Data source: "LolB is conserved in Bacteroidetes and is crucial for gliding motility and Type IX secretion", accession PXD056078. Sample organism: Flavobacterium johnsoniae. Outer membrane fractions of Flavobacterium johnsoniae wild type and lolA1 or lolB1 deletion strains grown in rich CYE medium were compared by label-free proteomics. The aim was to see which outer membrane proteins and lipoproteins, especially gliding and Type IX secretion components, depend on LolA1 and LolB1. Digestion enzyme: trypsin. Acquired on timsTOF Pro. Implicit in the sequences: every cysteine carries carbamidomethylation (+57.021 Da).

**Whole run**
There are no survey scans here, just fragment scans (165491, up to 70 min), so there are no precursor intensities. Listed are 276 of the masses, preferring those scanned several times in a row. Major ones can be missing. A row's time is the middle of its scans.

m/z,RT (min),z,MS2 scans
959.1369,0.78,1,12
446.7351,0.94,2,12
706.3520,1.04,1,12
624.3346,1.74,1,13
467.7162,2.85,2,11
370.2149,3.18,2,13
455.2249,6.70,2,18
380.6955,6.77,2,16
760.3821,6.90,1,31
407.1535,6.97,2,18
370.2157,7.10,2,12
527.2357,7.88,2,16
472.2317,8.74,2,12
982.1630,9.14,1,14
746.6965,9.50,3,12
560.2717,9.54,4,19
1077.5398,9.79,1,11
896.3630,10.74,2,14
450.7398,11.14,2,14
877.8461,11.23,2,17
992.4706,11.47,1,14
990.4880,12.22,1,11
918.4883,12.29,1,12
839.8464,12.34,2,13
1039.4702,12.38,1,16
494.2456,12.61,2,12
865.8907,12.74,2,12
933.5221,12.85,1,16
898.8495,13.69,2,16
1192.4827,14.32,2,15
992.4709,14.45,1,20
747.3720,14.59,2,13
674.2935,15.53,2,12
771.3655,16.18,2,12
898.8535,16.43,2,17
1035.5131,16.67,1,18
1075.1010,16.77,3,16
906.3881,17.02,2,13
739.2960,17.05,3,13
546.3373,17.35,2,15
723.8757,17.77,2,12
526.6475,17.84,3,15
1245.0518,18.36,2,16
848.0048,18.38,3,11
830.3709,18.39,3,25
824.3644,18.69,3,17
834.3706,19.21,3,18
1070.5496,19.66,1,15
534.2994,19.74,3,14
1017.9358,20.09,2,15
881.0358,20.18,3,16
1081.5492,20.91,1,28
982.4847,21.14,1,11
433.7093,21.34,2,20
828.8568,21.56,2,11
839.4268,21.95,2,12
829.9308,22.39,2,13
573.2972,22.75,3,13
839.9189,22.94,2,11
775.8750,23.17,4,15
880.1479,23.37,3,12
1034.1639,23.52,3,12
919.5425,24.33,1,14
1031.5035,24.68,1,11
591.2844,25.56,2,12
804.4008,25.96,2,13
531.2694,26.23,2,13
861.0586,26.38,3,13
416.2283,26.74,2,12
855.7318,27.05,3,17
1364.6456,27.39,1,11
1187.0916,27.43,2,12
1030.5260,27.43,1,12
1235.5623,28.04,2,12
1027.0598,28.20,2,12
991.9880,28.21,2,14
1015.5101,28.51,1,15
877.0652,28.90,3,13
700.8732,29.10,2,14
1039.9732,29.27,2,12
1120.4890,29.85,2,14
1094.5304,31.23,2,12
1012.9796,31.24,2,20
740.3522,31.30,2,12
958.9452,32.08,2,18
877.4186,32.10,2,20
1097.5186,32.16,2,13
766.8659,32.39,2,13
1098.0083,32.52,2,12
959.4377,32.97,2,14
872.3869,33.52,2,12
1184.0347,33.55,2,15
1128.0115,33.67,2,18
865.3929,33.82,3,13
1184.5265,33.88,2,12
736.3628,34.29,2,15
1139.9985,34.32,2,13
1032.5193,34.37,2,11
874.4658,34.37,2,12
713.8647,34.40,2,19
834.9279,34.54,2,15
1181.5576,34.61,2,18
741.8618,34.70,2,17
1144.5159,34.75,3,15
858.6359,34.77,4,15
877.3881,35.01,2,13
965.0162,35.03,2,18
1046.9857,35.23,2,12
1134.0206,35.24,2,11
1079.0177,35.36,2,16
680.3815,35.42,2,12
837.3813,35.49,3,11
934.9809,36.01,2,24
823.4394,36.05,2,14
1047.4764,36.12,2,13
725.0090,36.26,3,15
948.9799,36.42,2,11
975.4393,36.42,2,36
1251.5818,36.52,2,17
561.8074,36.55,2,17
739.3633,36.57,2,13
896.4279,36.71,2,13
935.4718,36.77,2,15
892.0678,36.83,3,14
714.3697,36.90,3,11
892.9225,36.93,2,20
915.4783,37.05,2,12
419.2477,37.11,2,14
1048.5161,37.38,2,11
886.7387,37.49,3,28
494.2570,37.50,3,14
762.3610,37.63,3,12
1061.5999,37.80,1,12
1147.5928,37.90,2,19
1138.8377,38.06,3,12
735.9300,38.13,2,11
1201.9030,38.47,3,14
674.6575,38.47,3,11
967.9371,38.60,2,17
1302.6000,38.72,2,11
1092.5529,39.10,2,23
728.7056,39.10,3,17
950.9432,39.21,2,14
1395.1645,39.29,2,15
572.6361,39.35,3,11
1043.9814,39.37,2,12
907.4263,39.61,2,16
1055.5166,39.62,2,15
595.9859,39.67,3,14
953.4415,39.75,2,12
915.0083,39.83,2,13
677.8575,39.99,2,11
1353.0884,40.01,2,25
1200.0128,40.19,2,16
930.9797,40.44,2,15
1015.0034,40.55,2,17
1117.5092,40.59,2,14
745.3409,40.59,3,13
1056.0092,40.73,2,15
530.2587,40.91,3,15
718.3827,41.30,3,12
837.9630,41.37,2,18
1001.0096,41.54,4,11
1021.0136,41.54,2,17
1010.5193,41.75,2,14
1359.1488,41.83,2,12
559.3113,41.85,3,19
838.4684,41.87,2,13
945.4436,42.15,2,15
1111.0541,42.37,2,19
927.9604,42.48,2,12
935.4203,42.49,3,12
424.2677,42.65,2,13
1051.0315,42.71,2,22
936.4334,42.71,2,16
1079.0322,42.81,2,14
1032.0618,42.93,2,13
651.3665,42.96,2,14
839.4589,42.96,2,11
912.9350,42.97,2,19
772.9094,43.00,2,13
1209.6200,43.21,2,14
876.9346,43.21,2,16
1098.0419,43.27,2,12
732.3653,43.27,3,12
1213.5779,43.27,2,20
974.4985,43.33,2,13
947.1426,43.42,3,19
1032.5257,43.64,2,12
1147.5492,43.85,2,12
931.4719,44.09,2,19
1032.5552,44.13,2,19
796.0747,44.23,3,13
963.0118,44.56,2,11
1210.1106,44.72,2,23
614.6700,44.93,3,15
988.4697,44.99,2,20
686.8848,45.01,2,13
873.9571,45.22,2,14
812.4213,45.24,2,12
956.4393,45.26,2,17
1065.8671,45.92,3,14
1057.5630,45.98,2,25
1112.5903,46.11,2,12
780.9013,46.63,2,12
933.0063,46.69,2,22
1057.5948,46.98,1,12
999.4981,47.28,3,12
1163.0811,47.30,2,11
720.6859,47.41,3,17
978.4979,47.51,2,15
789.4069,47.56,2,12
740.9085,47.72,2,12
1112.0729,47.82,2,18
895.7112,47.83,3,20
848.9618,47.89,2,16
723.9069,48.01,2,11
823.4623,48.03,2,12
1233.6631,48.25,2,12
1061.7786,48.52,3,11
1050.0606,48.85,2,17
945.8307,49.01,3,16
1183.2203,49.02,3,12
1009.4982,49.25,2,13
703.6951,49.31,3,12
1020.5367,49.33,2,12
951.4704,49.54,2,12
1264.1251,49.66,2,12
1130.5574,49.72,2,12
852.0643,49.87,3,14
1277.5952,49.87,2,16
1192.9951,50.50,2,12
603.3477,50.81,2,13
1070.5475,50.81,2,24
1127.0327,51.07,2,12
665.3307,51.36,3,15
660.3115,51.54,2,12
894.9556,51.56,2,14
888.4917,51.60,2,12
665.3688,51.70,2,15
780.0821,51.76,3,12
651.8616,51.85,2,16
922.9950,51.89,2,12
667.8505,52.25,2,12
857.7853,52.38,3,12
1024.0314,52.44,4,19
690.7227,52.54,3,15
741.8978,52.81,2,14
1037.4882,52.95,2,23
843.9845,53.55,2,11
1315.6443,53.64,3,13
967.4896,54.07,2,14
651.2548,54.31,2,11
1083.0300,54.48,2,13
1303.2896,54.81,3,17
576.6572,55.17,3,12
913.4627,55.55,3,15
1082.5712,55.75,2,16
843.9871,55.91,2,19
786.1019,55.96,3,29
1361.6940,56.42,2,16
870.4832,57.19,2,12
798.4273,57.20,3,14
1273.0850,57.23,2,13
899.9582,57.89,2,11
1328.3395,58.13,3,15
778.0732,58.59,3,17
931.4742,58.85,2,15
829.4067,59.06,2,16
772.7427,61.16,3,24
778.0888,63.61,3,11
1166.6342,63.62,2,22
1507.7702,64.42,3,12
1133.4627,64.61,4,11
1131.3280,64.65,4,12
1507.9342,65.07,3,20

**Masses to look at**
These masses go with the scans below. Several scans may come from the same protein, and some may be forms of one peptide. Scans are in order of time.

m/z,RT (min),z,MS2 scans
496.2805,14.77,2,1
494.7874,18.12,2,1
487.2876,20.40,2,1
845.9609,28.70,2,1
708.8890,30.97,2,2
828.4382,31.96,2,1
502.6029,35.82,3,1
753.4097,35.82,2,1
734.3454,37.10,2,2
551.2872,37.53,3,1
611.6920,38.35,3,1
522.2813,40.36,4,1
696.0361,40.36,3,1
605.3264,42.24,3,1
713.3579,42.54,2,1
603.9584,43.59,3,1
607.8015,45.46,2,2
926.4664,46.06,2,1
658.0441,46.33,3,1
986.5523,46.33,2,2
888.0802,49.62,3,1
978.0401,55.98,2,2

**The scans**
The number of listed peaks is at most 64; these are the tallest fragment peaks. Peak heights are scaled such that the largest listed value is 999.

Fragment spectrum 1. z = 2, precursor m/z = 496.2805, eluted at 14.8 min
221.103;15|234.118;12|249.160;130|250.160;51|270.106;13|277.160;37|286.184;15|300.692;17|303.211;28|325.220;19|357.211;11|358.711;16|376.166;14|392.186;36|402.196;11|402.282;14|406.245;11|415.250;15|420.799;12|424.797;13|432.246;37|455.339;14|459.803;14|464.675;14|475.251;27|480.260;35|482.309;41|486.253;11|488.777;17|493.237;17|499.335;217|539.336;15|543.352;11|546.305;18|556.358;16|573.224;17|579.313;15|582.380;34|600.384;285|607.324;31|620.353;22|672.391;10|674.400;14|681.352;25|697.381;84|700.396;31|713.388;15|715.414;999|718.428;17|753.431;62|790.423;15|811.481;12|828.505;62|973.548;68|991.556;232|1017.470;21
Peptide call: YIDTPVKR
Match confidence: secure, 99%
Peak annotations: 249.160: a2 | 277.160: b2 | 286.184: y2-NH3 | 300.692: y5++ | 303.211: y2 | 392.186: b3 | 402.282: y3 | 406.245: y7-NH3++ | 482.309: y4-NH3 | 493.237: b4 | 499.335: y4 | 582.380: y5-H2O | 600.384: y5 | 715.414: y6 | 811.481: y7-NH3 | 828.505: y7 | 991.556: p

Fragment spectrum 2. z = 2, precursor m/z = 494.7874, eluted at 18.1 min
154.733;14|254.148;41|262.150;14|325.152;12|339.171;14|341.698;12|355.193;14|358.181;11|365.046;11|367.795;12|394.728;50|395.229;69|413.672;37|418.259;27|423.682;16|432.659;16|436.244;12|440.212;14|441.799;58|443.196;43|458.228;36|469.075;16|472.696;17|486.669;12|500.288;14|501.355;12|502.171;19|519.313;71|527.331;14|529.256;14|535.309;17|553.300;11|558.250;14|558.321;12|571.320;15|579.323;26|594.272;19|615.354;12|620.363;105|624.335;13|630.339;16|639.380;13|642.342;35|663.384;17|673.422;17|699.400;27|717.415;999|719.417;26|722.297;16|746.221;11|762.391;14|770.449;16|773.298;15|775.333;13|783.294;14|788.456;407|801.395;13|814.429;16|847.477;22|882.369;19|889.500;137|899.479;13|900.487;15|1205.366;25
Peptide call: VTAPTTGTIK
Match confidence: secure, 99%
Peak annotations: 254.148: b3-H2O | 394.728: y8++ | 418.259: y4 | 436.244: y9-H2O++ | 458.228: int(PTTGT) | 519.313: y5 | 553.300: b6-H2O | 571.320: b6 | 620.363: y6 | 699.400: y7-H2O | 717.415: y7 | 770.449: y8-H2O | 788.456: y8 | 889.500: y9

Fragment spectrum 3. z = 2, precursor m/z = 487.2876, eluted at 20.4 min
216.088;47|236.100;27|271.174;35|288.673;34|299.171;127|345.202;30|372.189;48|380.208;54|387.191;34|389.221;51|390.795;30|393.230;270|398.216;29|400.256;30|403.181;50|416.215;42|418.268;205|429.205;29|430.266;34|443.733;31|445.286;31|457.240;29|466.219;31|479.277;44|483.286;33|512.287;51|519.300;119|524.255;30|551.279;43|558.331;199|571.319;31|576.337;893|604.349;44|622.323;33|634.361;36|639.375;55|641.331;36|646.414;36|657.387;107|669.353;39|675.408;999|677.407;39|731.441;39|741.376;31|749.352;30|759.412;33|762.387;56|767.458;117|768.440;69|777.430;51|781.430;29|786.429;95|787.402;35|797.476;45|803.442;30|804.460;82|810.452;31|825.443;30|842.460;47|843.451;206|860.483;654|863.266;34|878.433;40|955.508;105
Peptide call: LGQVGTGTLK
Match confidence: probable, 90%
Peak annotations: 271.174: a3 | 288.673: y6++ | 299.171: b3 | 393.230: y8-H2O++ | 400.256: y4-H2O | 418.268: y4 | 558.331: y6-H2O | 576.337: y6 | 657.387: y7-H2O | 675.408: y7 | 786.429: y8-NH3 | 843.451: y9-NH3 | 860.483: y9

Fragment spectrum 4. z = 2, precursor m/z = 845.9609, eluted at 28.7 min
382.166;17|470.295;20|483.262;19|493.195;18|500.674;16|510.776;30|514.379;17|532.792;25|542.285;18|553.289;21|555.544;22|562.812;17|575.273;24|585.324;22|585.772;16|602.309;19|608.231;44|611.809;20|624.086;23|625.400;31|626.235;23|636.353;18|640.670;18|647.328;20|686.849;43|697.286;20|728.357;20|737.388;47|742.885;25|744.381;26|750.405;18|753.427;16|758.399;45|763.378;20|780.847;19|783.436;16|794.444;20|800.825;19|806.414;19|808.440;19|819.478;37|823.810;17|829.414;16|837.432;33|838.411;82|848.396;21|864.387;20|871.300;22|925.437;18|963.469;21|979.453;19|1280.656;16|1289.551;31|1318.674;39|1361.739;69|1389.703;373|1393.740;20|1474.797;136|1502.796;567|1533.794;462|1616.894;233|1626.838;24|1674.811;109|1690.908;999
Peptide call: not identified

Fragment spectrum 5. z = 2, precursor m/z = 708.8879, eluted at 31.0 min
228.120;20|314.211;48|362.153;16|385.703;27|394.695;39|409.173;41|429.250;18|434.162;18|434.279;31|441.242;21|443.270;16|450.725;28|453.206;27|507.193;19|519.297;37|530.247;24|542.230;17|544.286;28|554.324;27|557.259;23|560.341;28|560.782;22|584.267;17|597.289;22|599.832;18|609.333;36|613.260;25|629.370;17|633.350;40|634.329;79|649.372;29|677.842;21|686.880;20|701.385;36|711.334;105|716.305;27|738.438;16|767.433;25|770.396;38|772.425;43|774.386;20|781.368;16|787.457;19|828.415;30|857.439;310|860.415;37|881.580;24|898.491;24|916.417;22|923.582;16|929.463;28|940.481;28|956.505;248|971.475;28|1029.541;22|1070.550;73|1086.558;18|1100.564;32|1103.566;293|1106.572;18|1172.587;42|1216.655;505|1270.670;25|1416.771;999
Peptide call: TVLFVSHNMAAVK
Match confidence: secure, 99%
Peak annotations: 314.211: b3 | 385.703: y7++ | 443.270: b4-H2O | 519.297: y5 | 560.341: b5 | 599.832: y11-H2O++ | 629.370: b6-H2O | 633.350: y6 | 649.372: y12-H2O++ | 770.396: y7 | 857.439: y8 | 898.491: b8 | 956.505: y9 | 1029.541: b9 | 1086.558: y10-NH3 | 1100.564: b10 | 1103.566: y10 | 1216.655: y11 | 1270.670: b12 | 1416.771: p

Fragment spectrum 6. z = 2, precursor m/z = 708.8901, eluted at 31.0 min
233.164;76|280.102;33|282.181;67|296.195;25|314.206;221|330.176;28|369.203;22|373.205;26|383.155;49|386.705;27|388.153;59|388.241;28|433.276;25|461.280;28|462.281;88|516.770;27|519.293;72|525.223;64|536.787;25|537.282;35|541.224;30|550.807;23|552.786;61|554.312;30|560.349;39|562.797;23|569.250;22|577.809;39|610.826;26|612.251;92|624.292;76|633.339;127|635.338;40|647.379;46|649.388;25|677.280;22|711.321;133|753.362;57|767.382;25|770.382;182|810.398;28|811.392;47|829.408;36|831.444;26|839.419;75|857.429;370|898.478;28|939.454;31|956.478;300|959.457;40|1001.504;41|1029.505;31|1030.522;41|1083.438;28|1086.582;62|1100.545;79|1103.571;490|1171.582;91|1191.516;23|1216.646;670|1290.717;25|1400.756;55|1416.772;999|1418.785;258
Same precursor as scan 5 and at about the same time. The peaks in common include that scan's b5, b8, b10, y5, y6, y8, y10 and y11.
Peptide call: TVLFVSHNMAAVK
Match confidence: secure, 99%
Peak annotations: 296.195: b3-H2O | 314.206: b3 | 461.280: b4 | 519.293: y5 | 560.349: b5 | 633.339: y6 | 647.379: b6 | 753.362: y7-NH3 | 839.419: y8-H2O | 857.429: y8 | 898.478: b8 | 939.454: y9-NH3 | 1029.505: b9 | 1100.545: b10 | 1103.571: y10 | 1171.582: b11 | 1216.646: y11 | 1416.772: p

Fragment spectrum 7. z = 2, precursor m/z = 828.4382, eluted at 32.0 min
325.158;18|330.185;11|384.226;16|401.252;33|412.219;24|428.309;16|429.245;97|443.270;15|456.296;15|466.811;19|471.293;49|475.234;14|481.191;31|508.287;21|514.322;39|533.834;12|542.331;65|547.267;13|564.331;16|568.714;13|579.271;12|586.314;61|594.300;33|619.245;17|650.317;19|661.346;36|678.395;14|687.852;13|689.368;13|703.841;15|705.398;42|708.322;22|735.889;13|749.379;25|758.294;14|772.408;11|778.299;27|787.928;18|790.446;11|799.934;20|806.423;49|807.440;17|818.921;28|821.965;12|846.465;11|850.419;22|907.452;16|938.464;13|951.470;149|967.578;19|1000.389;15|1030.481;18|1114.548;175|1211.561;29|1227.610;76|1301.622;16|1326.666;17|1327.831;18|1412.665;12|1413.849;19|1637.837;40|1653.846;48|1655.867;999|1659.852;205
Peptide call: SKNVLYTTYDNLPK
Match confidence: secure, 99%
Peak annotations: 401.252: a4 | 412.219: b4-NH3 | 429.245: b4 | 471.293: y4 | 481.191: int(TTYD) | 542.331: b5 | 586.314: y5 | 650.317: b11++ | 705.398: b6 | 749.379: y6 | 850.419: y7 | 951.470: y8 | 1114.548: y9 | 1227.610: y10 | 1655.867: p

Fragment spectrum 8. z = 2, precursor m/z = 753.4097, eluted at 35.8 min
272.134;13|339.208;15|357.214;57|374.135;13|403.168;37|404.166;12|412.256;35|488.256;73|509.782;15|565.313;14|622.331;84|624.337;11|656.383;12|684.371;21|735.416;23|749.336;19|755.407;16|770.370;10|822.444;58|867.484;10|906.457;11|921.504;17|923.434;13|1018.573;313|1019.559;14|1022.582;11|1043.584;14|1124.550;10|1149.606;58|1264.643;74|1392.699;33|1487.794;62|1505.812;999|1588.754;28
Peptide call: LKDMPVSIGYLNR
Match confidence: secure, 99%
Peak annotations: 272.134: y2-NH3 | 339.208: b3-H2O | 357.214: b3 | 488.256: b4 | 509.782: y9++ | 565.313: y4 | 622.331: y5 | 656.383: a6 | 684.371: b6 | 735.416: y6 | 822.444: y7 | 921.504: y8 | 1018.573: y9 | 1149.606: y10 | 1264.643: y11 | 1505.812: p

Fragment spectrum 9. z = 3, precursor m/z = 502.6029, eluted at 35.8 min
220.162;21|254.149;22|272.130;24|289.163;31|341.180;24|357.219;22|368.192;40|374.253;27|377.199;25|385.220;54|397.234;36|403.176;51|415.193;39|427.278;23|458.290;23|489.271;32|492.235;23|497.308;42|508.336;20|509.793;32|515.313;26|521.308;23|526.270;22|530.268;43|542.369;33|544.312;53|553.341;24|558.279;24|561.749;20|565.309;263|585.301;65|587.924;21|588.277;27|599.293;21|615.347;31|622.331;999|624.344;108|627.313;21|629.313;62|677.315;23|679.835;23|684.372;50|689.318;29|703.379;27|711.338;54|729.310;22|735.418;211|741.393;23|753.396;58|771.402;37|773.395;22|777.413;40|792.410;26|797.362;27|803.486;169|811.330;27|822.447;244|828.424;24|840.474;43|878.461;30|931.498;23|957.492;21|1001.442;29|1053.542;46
The same neutral mass as scan 8, in a different charge state and at about the same time. Recurring here: that scan's b3, b6, y4, y5, y6, y7 and y9++.
Peptide call: LKDMPVSIGYLNR
Match confidence: probable, 90%
Peak annotations: 272.130: y2-NH3 | 289.163: y2 | 357.219: b3 | 377.199: b7-H2O++ | 385.220: y3-NH3 | 509.793: y9++ | 565.309: y4 | 585.301: b5 | 622.331: y5 | 684.372: b6 | 735.418: y6 | 753.396: b7-H2O | 771.402: b7 | 822.447: y7

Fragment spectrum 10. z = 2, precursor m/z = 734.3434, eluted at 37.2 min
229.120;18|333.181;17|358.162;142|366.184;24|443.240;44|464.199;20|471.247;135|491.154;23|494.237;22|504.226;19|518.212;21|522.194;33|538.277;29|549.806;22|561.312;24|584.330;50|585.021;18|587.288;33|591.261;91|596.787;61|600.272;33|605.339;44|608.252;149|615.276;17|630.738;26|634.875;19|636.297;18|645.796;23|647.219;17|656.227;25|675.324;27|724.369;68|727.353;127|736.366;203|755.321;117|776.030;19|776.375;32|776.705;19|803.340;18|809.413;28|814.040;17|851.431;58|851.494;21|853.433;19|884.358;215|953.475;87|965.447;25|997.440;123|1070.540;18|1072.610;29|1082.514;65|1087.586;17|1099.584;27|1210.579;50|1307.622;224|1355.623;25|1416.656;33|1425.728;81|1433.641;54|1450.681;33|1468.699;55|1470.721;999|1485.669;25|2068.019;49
Peptide call: LDEIIEFSGCER
Match confidence: secure, 99%
Peak annotations: 229.120: b2 | 358.162: b3 | 464.199: y3 | 471.247: b4 | 584.330: b5 | 608.252: y5 | 755.321: y6 | 884.358: y7 | 997.440: y8

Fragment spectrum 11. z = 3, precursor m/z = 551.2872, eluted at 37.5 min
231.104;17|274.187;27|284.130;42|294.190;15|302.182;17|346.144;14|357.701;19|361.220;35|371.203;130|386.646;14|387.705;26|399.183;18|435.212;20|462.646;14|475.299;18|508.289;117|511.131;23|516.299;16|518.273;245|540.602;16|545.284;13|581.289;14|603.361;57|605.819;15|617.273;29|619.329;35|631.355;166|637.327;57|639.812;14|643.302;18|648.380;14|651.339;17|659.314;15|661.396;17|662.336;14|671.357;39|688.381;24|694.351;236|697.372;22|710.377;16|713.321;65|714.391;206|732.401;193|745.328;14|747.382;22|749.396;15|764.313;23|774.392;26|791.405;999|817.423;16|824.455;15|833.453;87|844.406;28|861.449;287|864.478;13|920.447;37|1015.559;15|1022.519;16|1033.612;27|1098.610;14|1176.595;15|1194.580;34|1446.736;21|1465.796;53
Peptide call: RVDFITEPGEFSVR
Match confidence: secure, 99%
Peak annotations: 274.187: y2 | 357.701: b6-H2O++ | 361.220: y3 | 371.203: b3 | 508.289: y4 | 518.273: b4 | 545.284: p-H2O+++ | 603.361: a5 | 631.355: b5 | 637.327: y5 | 694.351: y6 | 714.391: b6-H2O | 732.401: b6 | 791.405: y7 | 833.453: a7 | 861.449: b7 | 920.447: y8

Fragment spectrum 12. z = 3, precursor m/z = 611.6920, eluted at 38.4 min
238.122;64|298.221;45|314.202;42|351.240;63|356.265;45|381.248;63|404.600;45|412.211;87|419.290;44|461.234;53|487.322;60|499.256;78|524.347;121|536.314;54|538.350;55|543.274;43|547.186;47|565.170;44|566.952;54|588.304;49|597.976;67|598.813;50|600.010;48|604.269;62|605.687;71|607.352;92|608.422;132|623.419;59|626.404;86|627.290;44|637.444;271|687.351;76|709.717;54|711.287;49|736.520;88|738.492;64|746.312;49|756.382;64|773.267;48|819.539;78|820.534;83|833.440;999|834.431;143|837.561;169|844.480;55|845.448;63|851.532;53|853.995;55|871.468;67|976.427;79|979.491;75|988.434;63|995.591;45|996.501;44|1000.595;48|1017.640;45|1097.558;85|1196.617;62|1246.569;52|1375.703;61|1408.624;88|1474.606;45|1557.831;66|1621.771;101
Peptide call: KKPAVIVTYPEALFEK
Match confidence: probable, 90%
Peak annotations: 419.290: b8++ | 524.347: b5 | 536.314: y4 | 598.813: y10++ | 605.687: p-H2O+++ | 607.352: y5 | 637.444: b6 | 736.520: b7 | 819.539: b8-H2O | 820.534: b8-NH3 | 833.440: y7 | 837.561: b8 | 844.480: y15-NH3++ | 979.491: y8-NH3 | 996.501: y8 | 1097.558: y9 | 1196.617: y10

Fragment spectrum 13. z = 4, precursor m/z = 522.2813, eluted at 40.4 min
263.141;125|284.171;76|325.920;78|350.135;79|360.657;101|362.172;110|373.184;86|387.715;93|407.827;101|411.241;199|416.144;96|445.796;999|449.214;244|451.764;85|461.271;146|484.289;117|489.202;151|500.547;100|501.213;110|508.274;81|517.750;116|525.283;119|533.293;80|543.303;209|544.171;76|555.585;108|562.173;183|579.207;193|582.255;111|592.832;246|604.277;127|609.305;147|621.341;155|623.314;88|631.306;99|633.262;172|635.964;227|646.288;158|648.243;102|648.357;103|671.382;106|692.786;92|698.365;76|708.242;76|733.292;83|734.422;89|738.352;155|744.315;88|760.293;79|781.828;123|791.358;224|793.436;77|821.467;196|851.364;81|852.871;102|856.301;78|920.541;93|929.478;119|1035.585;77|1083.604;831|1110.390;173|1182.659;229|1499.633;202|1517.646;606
Peptide call: LVYADNDIVYVSIHSLHK
Match confidence: secure, 99%
Peak annotations: 284.171: y2 | 350.135: int(YAD) | 411.241: y7++ | 416.144: int(ADND) | 451.764: y8-H2O++ | 484.289: y4 | 533.293: y9-H2O++ | 621.341: y5 | 734.422: y6 | 791.358: b7 | 821.467: y7 | 920.541: y8 | 1083.604: y9 | 1182.659: y10

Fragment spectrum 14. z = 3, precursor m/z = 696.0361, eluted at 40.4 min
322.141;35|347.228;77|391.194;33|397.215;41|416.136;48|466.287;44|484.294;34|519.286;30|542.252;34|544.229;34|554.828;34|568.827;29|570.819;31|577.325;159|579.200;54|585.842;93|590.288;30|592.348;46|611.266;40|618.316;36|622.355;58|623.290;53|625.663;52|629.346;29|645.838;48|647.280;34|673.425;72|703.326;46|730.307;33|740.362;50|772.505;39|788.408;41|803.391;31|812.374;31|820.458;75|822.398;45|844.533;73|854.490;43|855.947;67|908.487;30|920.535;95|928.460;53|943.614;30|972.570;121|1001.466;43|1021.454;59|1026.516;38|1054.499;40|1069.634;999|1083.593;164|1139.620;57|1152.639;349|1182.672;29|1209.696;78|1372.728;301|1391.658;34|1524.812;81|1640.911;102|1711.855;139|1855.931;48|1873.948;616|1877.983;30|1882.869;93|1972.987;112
Same neutral mass as scan 13, in a different charge state and at about the same time. The peaks in common include scan 13's y4, y8, y9 and y10.
Peptide call: LVYADNDIVYVSIHSLHK
Match confidence: probable, 90%
Peak annotations: 484.294: y4 | 855.947: y15++ | 920.535: y8 | 928.460: y16-H2O++ | 1083.593: y9 | 1182.672: y10 | 1524.812: y13 | 1855.931: y16-H2O | 1873.948: y16 | 1972.987: y17
Likely also present: YGTPEAVNVLLSK, charge 2, m/z 695.88; its peaks: 322.141: b3 | 347.228: y3 | 673.425: y6 | 972.570: y9 | 1069.634: y10

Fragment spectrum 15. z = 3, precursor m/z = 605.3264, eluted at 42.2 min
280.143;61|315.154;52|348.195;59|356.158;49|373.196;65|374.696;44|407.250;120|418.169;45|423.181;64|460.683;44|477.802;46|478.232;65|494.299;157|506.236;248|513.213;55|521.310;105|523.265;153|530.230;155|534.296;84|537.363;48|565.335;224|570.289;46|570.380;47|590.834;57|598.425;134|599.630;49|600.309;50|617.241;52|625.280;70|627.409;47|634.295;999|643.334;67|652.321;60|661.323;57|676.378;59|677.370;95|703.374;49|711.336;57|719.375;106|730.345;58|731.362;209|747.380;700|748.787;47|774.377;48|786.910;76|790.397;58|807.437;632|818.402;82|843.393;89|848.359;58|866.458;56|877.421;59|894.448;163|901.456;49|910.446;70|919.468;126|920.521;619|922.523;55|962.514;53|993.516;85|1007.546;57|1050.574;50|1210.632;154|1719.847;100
Peptide call: HAAPEQLFLNQASFIK
Match confidence: secure, 99%
Peak annotations: 280.143: b3 | 348.195: int(SFI) | 494.299: y4 | 506.236: b5 | 534.296: y9++ | 565.335: y5 | 634.295: b6 | 652.321: b12-NH3++ | 747.380: b7 | 807.437: y7 | 866.458: a8 | 877.421: b8-NH3 | 894.448: b8 | 920.521: y8

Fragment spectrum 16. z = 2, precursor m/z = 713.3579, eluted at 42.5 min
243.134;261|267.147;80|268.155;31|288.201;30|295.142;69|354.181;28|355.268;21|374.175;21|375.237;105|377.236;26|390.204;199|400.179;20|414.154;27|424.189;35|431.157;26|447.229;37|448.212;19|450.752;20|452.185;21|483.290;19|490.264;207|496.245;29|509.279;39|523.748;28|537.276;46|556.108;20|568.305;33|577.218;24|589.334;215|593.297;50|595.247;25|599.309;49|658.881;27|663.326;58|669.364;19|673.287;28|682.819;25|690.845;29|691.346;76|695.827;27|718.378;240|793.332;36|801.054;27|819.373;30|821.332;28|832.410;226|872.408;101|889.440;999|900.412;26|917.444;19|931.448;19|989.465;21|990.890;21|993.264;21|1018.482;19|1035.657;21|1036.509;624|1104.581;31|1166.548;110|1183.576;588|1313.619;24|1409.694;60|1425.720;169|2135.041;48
Peptide call: IEFFGNEVDSIR
Match confidence: secure, 99%
Peak annotations: 243.134: b2 | 288.201: y2 | 375.237: y3 | 390.204: b3 | 424.189: int(EFF) | 490.264: y4 | 509.279: a4 | 537.276: b4 | 589.334: y5 | 718.378: y6 | 819.373: b7-H2O | 832.410: y7 | 872.408: y8-NH3 | 889.440: y8 | 1036.509: y9 | 1166.548: y10-NH3 | 1183.576: y10

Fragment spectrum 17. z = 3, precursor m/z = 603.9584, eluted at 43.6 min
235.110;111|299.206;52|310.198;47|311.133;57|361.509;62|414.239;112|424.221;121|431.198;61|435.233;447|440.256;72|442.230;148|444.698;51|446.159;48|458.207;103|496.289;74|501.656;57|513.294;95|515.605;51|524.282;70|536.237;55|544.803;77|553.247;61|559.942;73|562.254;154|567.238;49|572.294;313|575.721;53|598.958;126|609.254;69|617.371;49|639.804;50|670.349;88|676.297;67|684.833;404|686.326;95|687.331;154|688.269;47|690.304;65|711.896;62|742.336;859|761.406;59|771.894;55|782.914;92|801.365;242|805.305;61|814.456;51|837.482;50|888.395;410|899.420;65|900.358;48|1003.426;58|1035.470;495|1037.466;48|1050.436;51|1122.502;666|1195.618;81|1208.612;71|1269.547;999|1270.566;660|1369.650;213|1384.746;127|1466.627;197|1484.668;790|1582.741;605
Peptide call: GGIVDVFSFSNDHPYR
Match confidence: secure, 99%
Peak annotations: 235.110: int(FS) | 424.221: b5-H2O | 435.233: y3 | 442.230: b5 | 444.698: y7++ | 553.247: y9-NH3++ | 572.294: y4 | 670.349: b7-H2O | 676.297: y11-NH3++ | 684.833: y11++ | 687.331: y5 | 742.336: y12++ | 801.365: y6 | 888.395: y7 | 1035.470: y8 | 1122.502: y9 | 1269.547: y10 | 1466.627: y12-NH3 | 1582.741: y13

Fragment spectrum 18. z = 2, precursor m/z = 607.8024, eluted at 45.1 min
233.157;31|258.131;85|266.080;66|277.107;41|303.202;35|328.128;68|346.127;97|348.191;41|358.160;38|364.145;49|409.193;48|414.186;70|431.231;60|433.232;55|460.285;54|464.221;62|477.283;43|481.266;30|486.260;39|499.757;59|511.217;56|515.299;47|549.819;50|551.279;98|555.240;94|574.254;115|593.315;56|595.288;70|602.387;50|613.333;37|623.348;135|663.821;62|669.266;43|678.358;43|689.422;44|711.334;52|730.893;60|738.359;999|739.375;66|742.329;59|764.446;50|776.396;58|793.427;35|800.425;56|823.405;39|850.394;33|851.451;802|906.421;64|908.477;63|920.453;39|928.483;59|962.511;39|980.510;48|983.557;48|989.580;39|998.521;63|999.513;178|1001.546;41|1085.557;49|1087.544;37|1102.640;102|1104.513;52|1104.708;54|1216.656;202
Peptide call: ESFLDYIAEK
Match confidence: secure, 99%
Peak annotations: 348.191: int(SFL) | 364.145: b3 | 460.285: y4 | 499.757: y8++ | 574.254: b5-H2O | 623.348: y5 | 738.359: y6 | 850.394: b7-H2O | 851.451: y7 | 980.510: y8-H2O | 998.521: y8 | 1085.557: y9

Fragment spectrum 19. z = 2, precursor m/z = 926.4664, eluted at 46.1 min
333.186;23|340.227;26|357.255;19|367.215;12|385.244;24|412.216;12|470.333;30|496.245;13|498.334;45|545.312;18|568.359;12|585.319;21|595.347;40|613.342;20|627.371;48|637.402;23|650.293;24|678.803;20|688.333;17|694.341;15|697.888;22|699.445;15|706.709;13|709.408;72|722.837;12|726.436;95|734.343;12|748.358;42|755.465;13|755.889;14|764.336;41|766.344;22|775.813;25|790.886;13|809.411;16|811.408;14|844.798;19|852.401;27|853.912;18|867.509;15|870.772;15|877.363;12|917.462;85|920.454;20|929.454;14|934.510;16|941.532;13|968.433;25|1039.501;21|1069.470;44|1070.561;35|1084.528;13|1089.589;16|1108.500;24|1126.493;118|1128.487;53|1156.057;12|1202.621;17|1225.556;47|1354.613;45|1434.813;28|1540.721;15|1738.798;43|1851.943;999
Peptide call: IASLLEVGTGFNGEMTGR
Match confidence: secure, 99%
Peak annotations: 333.186: y3 | 385.244: b4 | 470.333: a5 | 498.334: b5 | 627.371: b6 | 650.293: y6 | 726.436: b7 | 734.343: y14++ | 764.336: y7 | 790.886: y15++ | 917.462: p-H2O++ | 941.532: b10 | 968.433: y9 | 1069.470: y10 | 1108.500: y11-H2O | 1126.493: y11 | 1202.621: b12 | 1225.556: y12 | 1354.613: y13

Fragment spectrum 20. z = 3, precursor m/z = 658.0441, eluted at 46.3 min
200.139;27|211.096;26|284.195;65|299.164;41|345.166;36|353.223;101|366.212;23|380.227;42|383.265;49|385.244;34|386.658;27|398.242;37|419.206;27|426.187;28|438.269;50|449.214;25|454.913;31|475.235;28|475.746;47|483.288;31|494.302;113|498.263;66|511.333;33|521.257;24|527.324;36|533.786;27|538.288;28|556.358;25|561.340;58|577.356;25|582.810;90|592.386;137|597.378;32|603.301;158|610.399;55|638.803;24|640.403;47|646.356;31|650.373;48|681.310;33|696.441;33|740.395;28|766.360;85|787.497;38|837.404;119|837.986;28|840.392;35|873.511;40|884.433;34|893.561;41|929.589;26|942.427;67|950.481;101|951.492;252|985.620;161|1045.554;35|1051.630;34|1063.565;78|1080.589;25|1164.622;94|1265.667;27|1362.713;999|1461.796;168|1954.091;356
Peptide call: QVAVLVPTTILAYQHYR
Match confidence: secure, 99%
Peak annotations: 200.139: a2 | 284.195: int(AVL) | 380.227: b4-H2O | 383.265: int(VAVL) | 398.242: b4 | 419.206: y6++ | 475.235: y3 | 475.746: y7++ | 494.302: b5-NH3 | 511.333: b5 | 582.810: y9++ | 592.386: b6-H2O | 603.301: y4 | 610.399: b6 | 766.360: y5 | 837.404: y6 | 950.481: y7 | 1063.565: y8 | 1164.622: y9 | 1265.667: y10 | 1362.713: y11 | 1461.796: y12

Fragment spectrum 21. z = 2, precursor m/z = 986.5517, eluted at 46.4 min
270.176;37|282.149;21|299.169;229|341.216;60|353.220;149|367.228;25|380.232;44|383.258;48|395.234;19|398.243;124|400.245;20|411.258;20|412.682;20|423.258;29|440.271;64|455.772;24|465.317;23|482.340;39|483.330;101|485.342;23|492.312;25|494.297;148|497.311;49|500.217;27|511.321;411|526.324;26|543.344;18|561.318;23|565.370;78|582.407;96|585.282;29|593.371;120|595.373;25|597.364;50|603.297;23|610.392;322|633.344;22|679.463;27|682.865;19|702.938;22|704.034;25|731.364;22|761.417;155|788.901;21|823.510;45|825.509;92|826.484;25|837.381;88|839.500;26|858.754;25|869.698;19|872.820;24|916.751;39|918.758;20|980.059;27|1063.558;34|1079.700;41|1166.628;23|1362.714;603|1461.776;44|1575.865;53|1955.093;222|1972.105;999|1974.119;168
Same neutral mass as scan 20, in a different charge state and at about the same time. The peaks in common include scan 20's b4, b5, b6, y4, y8, y11 and y12.
Peptide call: QVAVLVPTTILAYQHYR
Match confidence: probable, 90%
Peak annotations: 282.149: b3-NH3 | 299.169: b3 | 380.232: b4-H2O | 398.243: b4 | 411.258: int(LVPT) | 483.330: a5 | 494.297: b5-NH3 | 511.321: b5 | 526.324: int(PTTIL) | 593.371: b6-NH3 | 603.297: y4 | 610.392: b6 | 633.344: y10++ | 1063.558: y8 | 1362.714: y11 | 1461.776: y12 | 1972.105: p

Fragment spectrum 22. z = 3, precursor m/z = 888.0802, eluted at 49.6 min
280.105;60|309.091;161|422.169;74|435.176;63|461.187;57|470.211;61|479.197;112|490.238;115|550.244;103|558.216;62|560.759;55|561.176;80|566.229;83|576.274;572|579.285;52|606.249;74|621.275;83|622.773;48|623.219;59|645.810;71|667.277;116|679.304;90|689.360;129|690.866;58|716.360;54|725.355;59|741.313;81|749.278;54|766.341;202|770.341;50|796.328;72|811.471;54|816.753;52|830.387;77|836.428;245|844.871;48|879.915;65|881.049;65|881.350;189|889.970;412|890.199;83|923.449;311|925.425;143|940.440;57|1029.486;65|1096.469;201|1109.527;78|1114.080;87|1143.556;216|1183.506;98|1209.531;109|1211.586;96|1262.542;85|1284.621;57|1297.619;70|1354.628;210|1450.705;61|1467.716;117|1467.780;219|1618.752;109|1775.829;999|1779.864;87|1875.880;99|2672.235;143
Peptide call: VAMAGSVENAVNFYLSQDSESMNAK
Match confidence: probable, 90%
Peak annotations: 679.304: y6 | 766.341: y7 | 881.350: y8 | 1029.486: b11 | 1096.469: y10 | 1143.556: b12 | 1209.531: y11

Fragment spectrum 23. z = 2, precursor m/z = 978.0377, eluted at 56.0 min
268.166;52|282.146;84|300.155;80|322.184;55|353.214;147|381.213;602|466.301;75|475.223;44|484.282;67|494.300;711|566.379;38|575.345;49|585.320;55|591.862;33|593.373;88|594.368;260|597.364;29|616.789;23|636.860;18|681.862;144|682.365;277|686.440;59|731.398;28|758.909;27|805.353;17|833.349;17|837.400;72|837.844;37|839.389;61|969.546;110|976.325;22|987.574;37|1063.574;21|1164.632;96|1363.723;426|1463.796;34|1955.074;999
Compared with scan 21, the neutral mass is about 17.03 Da lighter. Shared peaks include that scan's y8. Moved by the same mass: that scan's b3 to 282.146, b4 to 381.213, b5 to 494.300, b6 to 593.373.
Peptide call: (-17.03)-QVAVLVPTTILAYQHYR
Match confidence: probable, 90%
Peak annotations: 282.146: b3 | 300.155: int(PTT) | 381.213: b4 | 466.301: a5 | 494.300: b5 | 575.345: b6-H2O | 593.373: b6 | 597.364: int(PTTILA) | 681.862: y11++ | 731.398: y12++ | 837.400: y6 | 969.546: p-NH3++ | 987.574: b10-H2O | 1063.574: y8 | 1164.632: y9 | 1463.796: b14-NH3 | 1955.074: p

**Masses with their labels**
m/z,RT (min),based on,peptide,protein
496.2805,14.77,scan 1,YIDTPVKR,ABC transporter related (A5FN59)
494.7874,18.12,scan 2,VTAPTTGTIK,ABC transporter related (A5FN59)
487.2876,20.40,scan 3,LGQVGTGTLK,ABC transporter related (A5FN59)
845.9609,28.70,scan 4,unassigned,-
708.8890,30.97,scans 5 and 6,TVLFVSHNMAAVK,ABC transporter related (A5FN59)
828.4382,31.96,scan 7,SKNVLYTTYDNLPK,mfd
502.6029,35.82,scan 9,LKDMPVSIGYLNR,mfd
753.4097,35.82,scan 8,LKDMPVSIGYLNR,mfd
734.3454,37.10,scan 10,LDEIIEFSGCER,ABC transporter related (A5FN59)
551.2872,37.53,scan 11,RVDFITEPGEFSVR,mfd
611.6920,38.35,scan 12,KKPAVIVTYPEALFEK,mfd
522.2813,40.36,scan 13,LVYADNDIVYVSIHSLHK,mfd
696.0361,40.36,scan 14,LVYADNDIVYVSIHSLHK,mfd
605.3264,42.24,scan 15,HAAPEQLFLNQASFIK,mfd
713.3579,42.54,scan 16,IEFFGNEVDSIR,mfd
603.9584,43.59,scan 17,GGIVDVFSFSNDHPYR,mfd
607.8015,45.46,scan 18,ESFLDYIAEK,mfd
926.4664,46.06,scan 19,IASLLEVGTGFNGEMTGR,ABC transporter related (A5FN59)
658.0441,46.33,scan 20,QVAVLVPTTILAYQHYR,mfd
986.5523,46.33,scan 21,QVAVLVPTTILAYQHYR,mfd
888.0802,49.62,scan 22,VAMAGSVENAVNFYLSQDSESMNAK,ABC transporter related (A5FN59)
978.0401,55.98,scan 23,(-17.03)-QVAVLVPTTILAYQHYR,mfd

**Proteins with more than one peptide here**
- Scans 1, 2, 3, 5, 6, 10, 19 and 22: 7 peptides of ABC transporter related (Fjoh_0325, A5FN59). These scans cover residues 17-26, 97-106, 111-128, 149-168, 221-233 and 247-271 of its 422 residues.
- Scans 7, 8, 9, 11, 12, 13, 14, 15, 16, 17, 18, 20, 21 and 23: 10 peptides of Transcription-repair-coupling factor (mfd, A5FKM8). These scans cover residues 2-15, 117-132, 168-209, 241-250, 285-300, 472-489, 612-628 and 634-646 of its 1121 residues.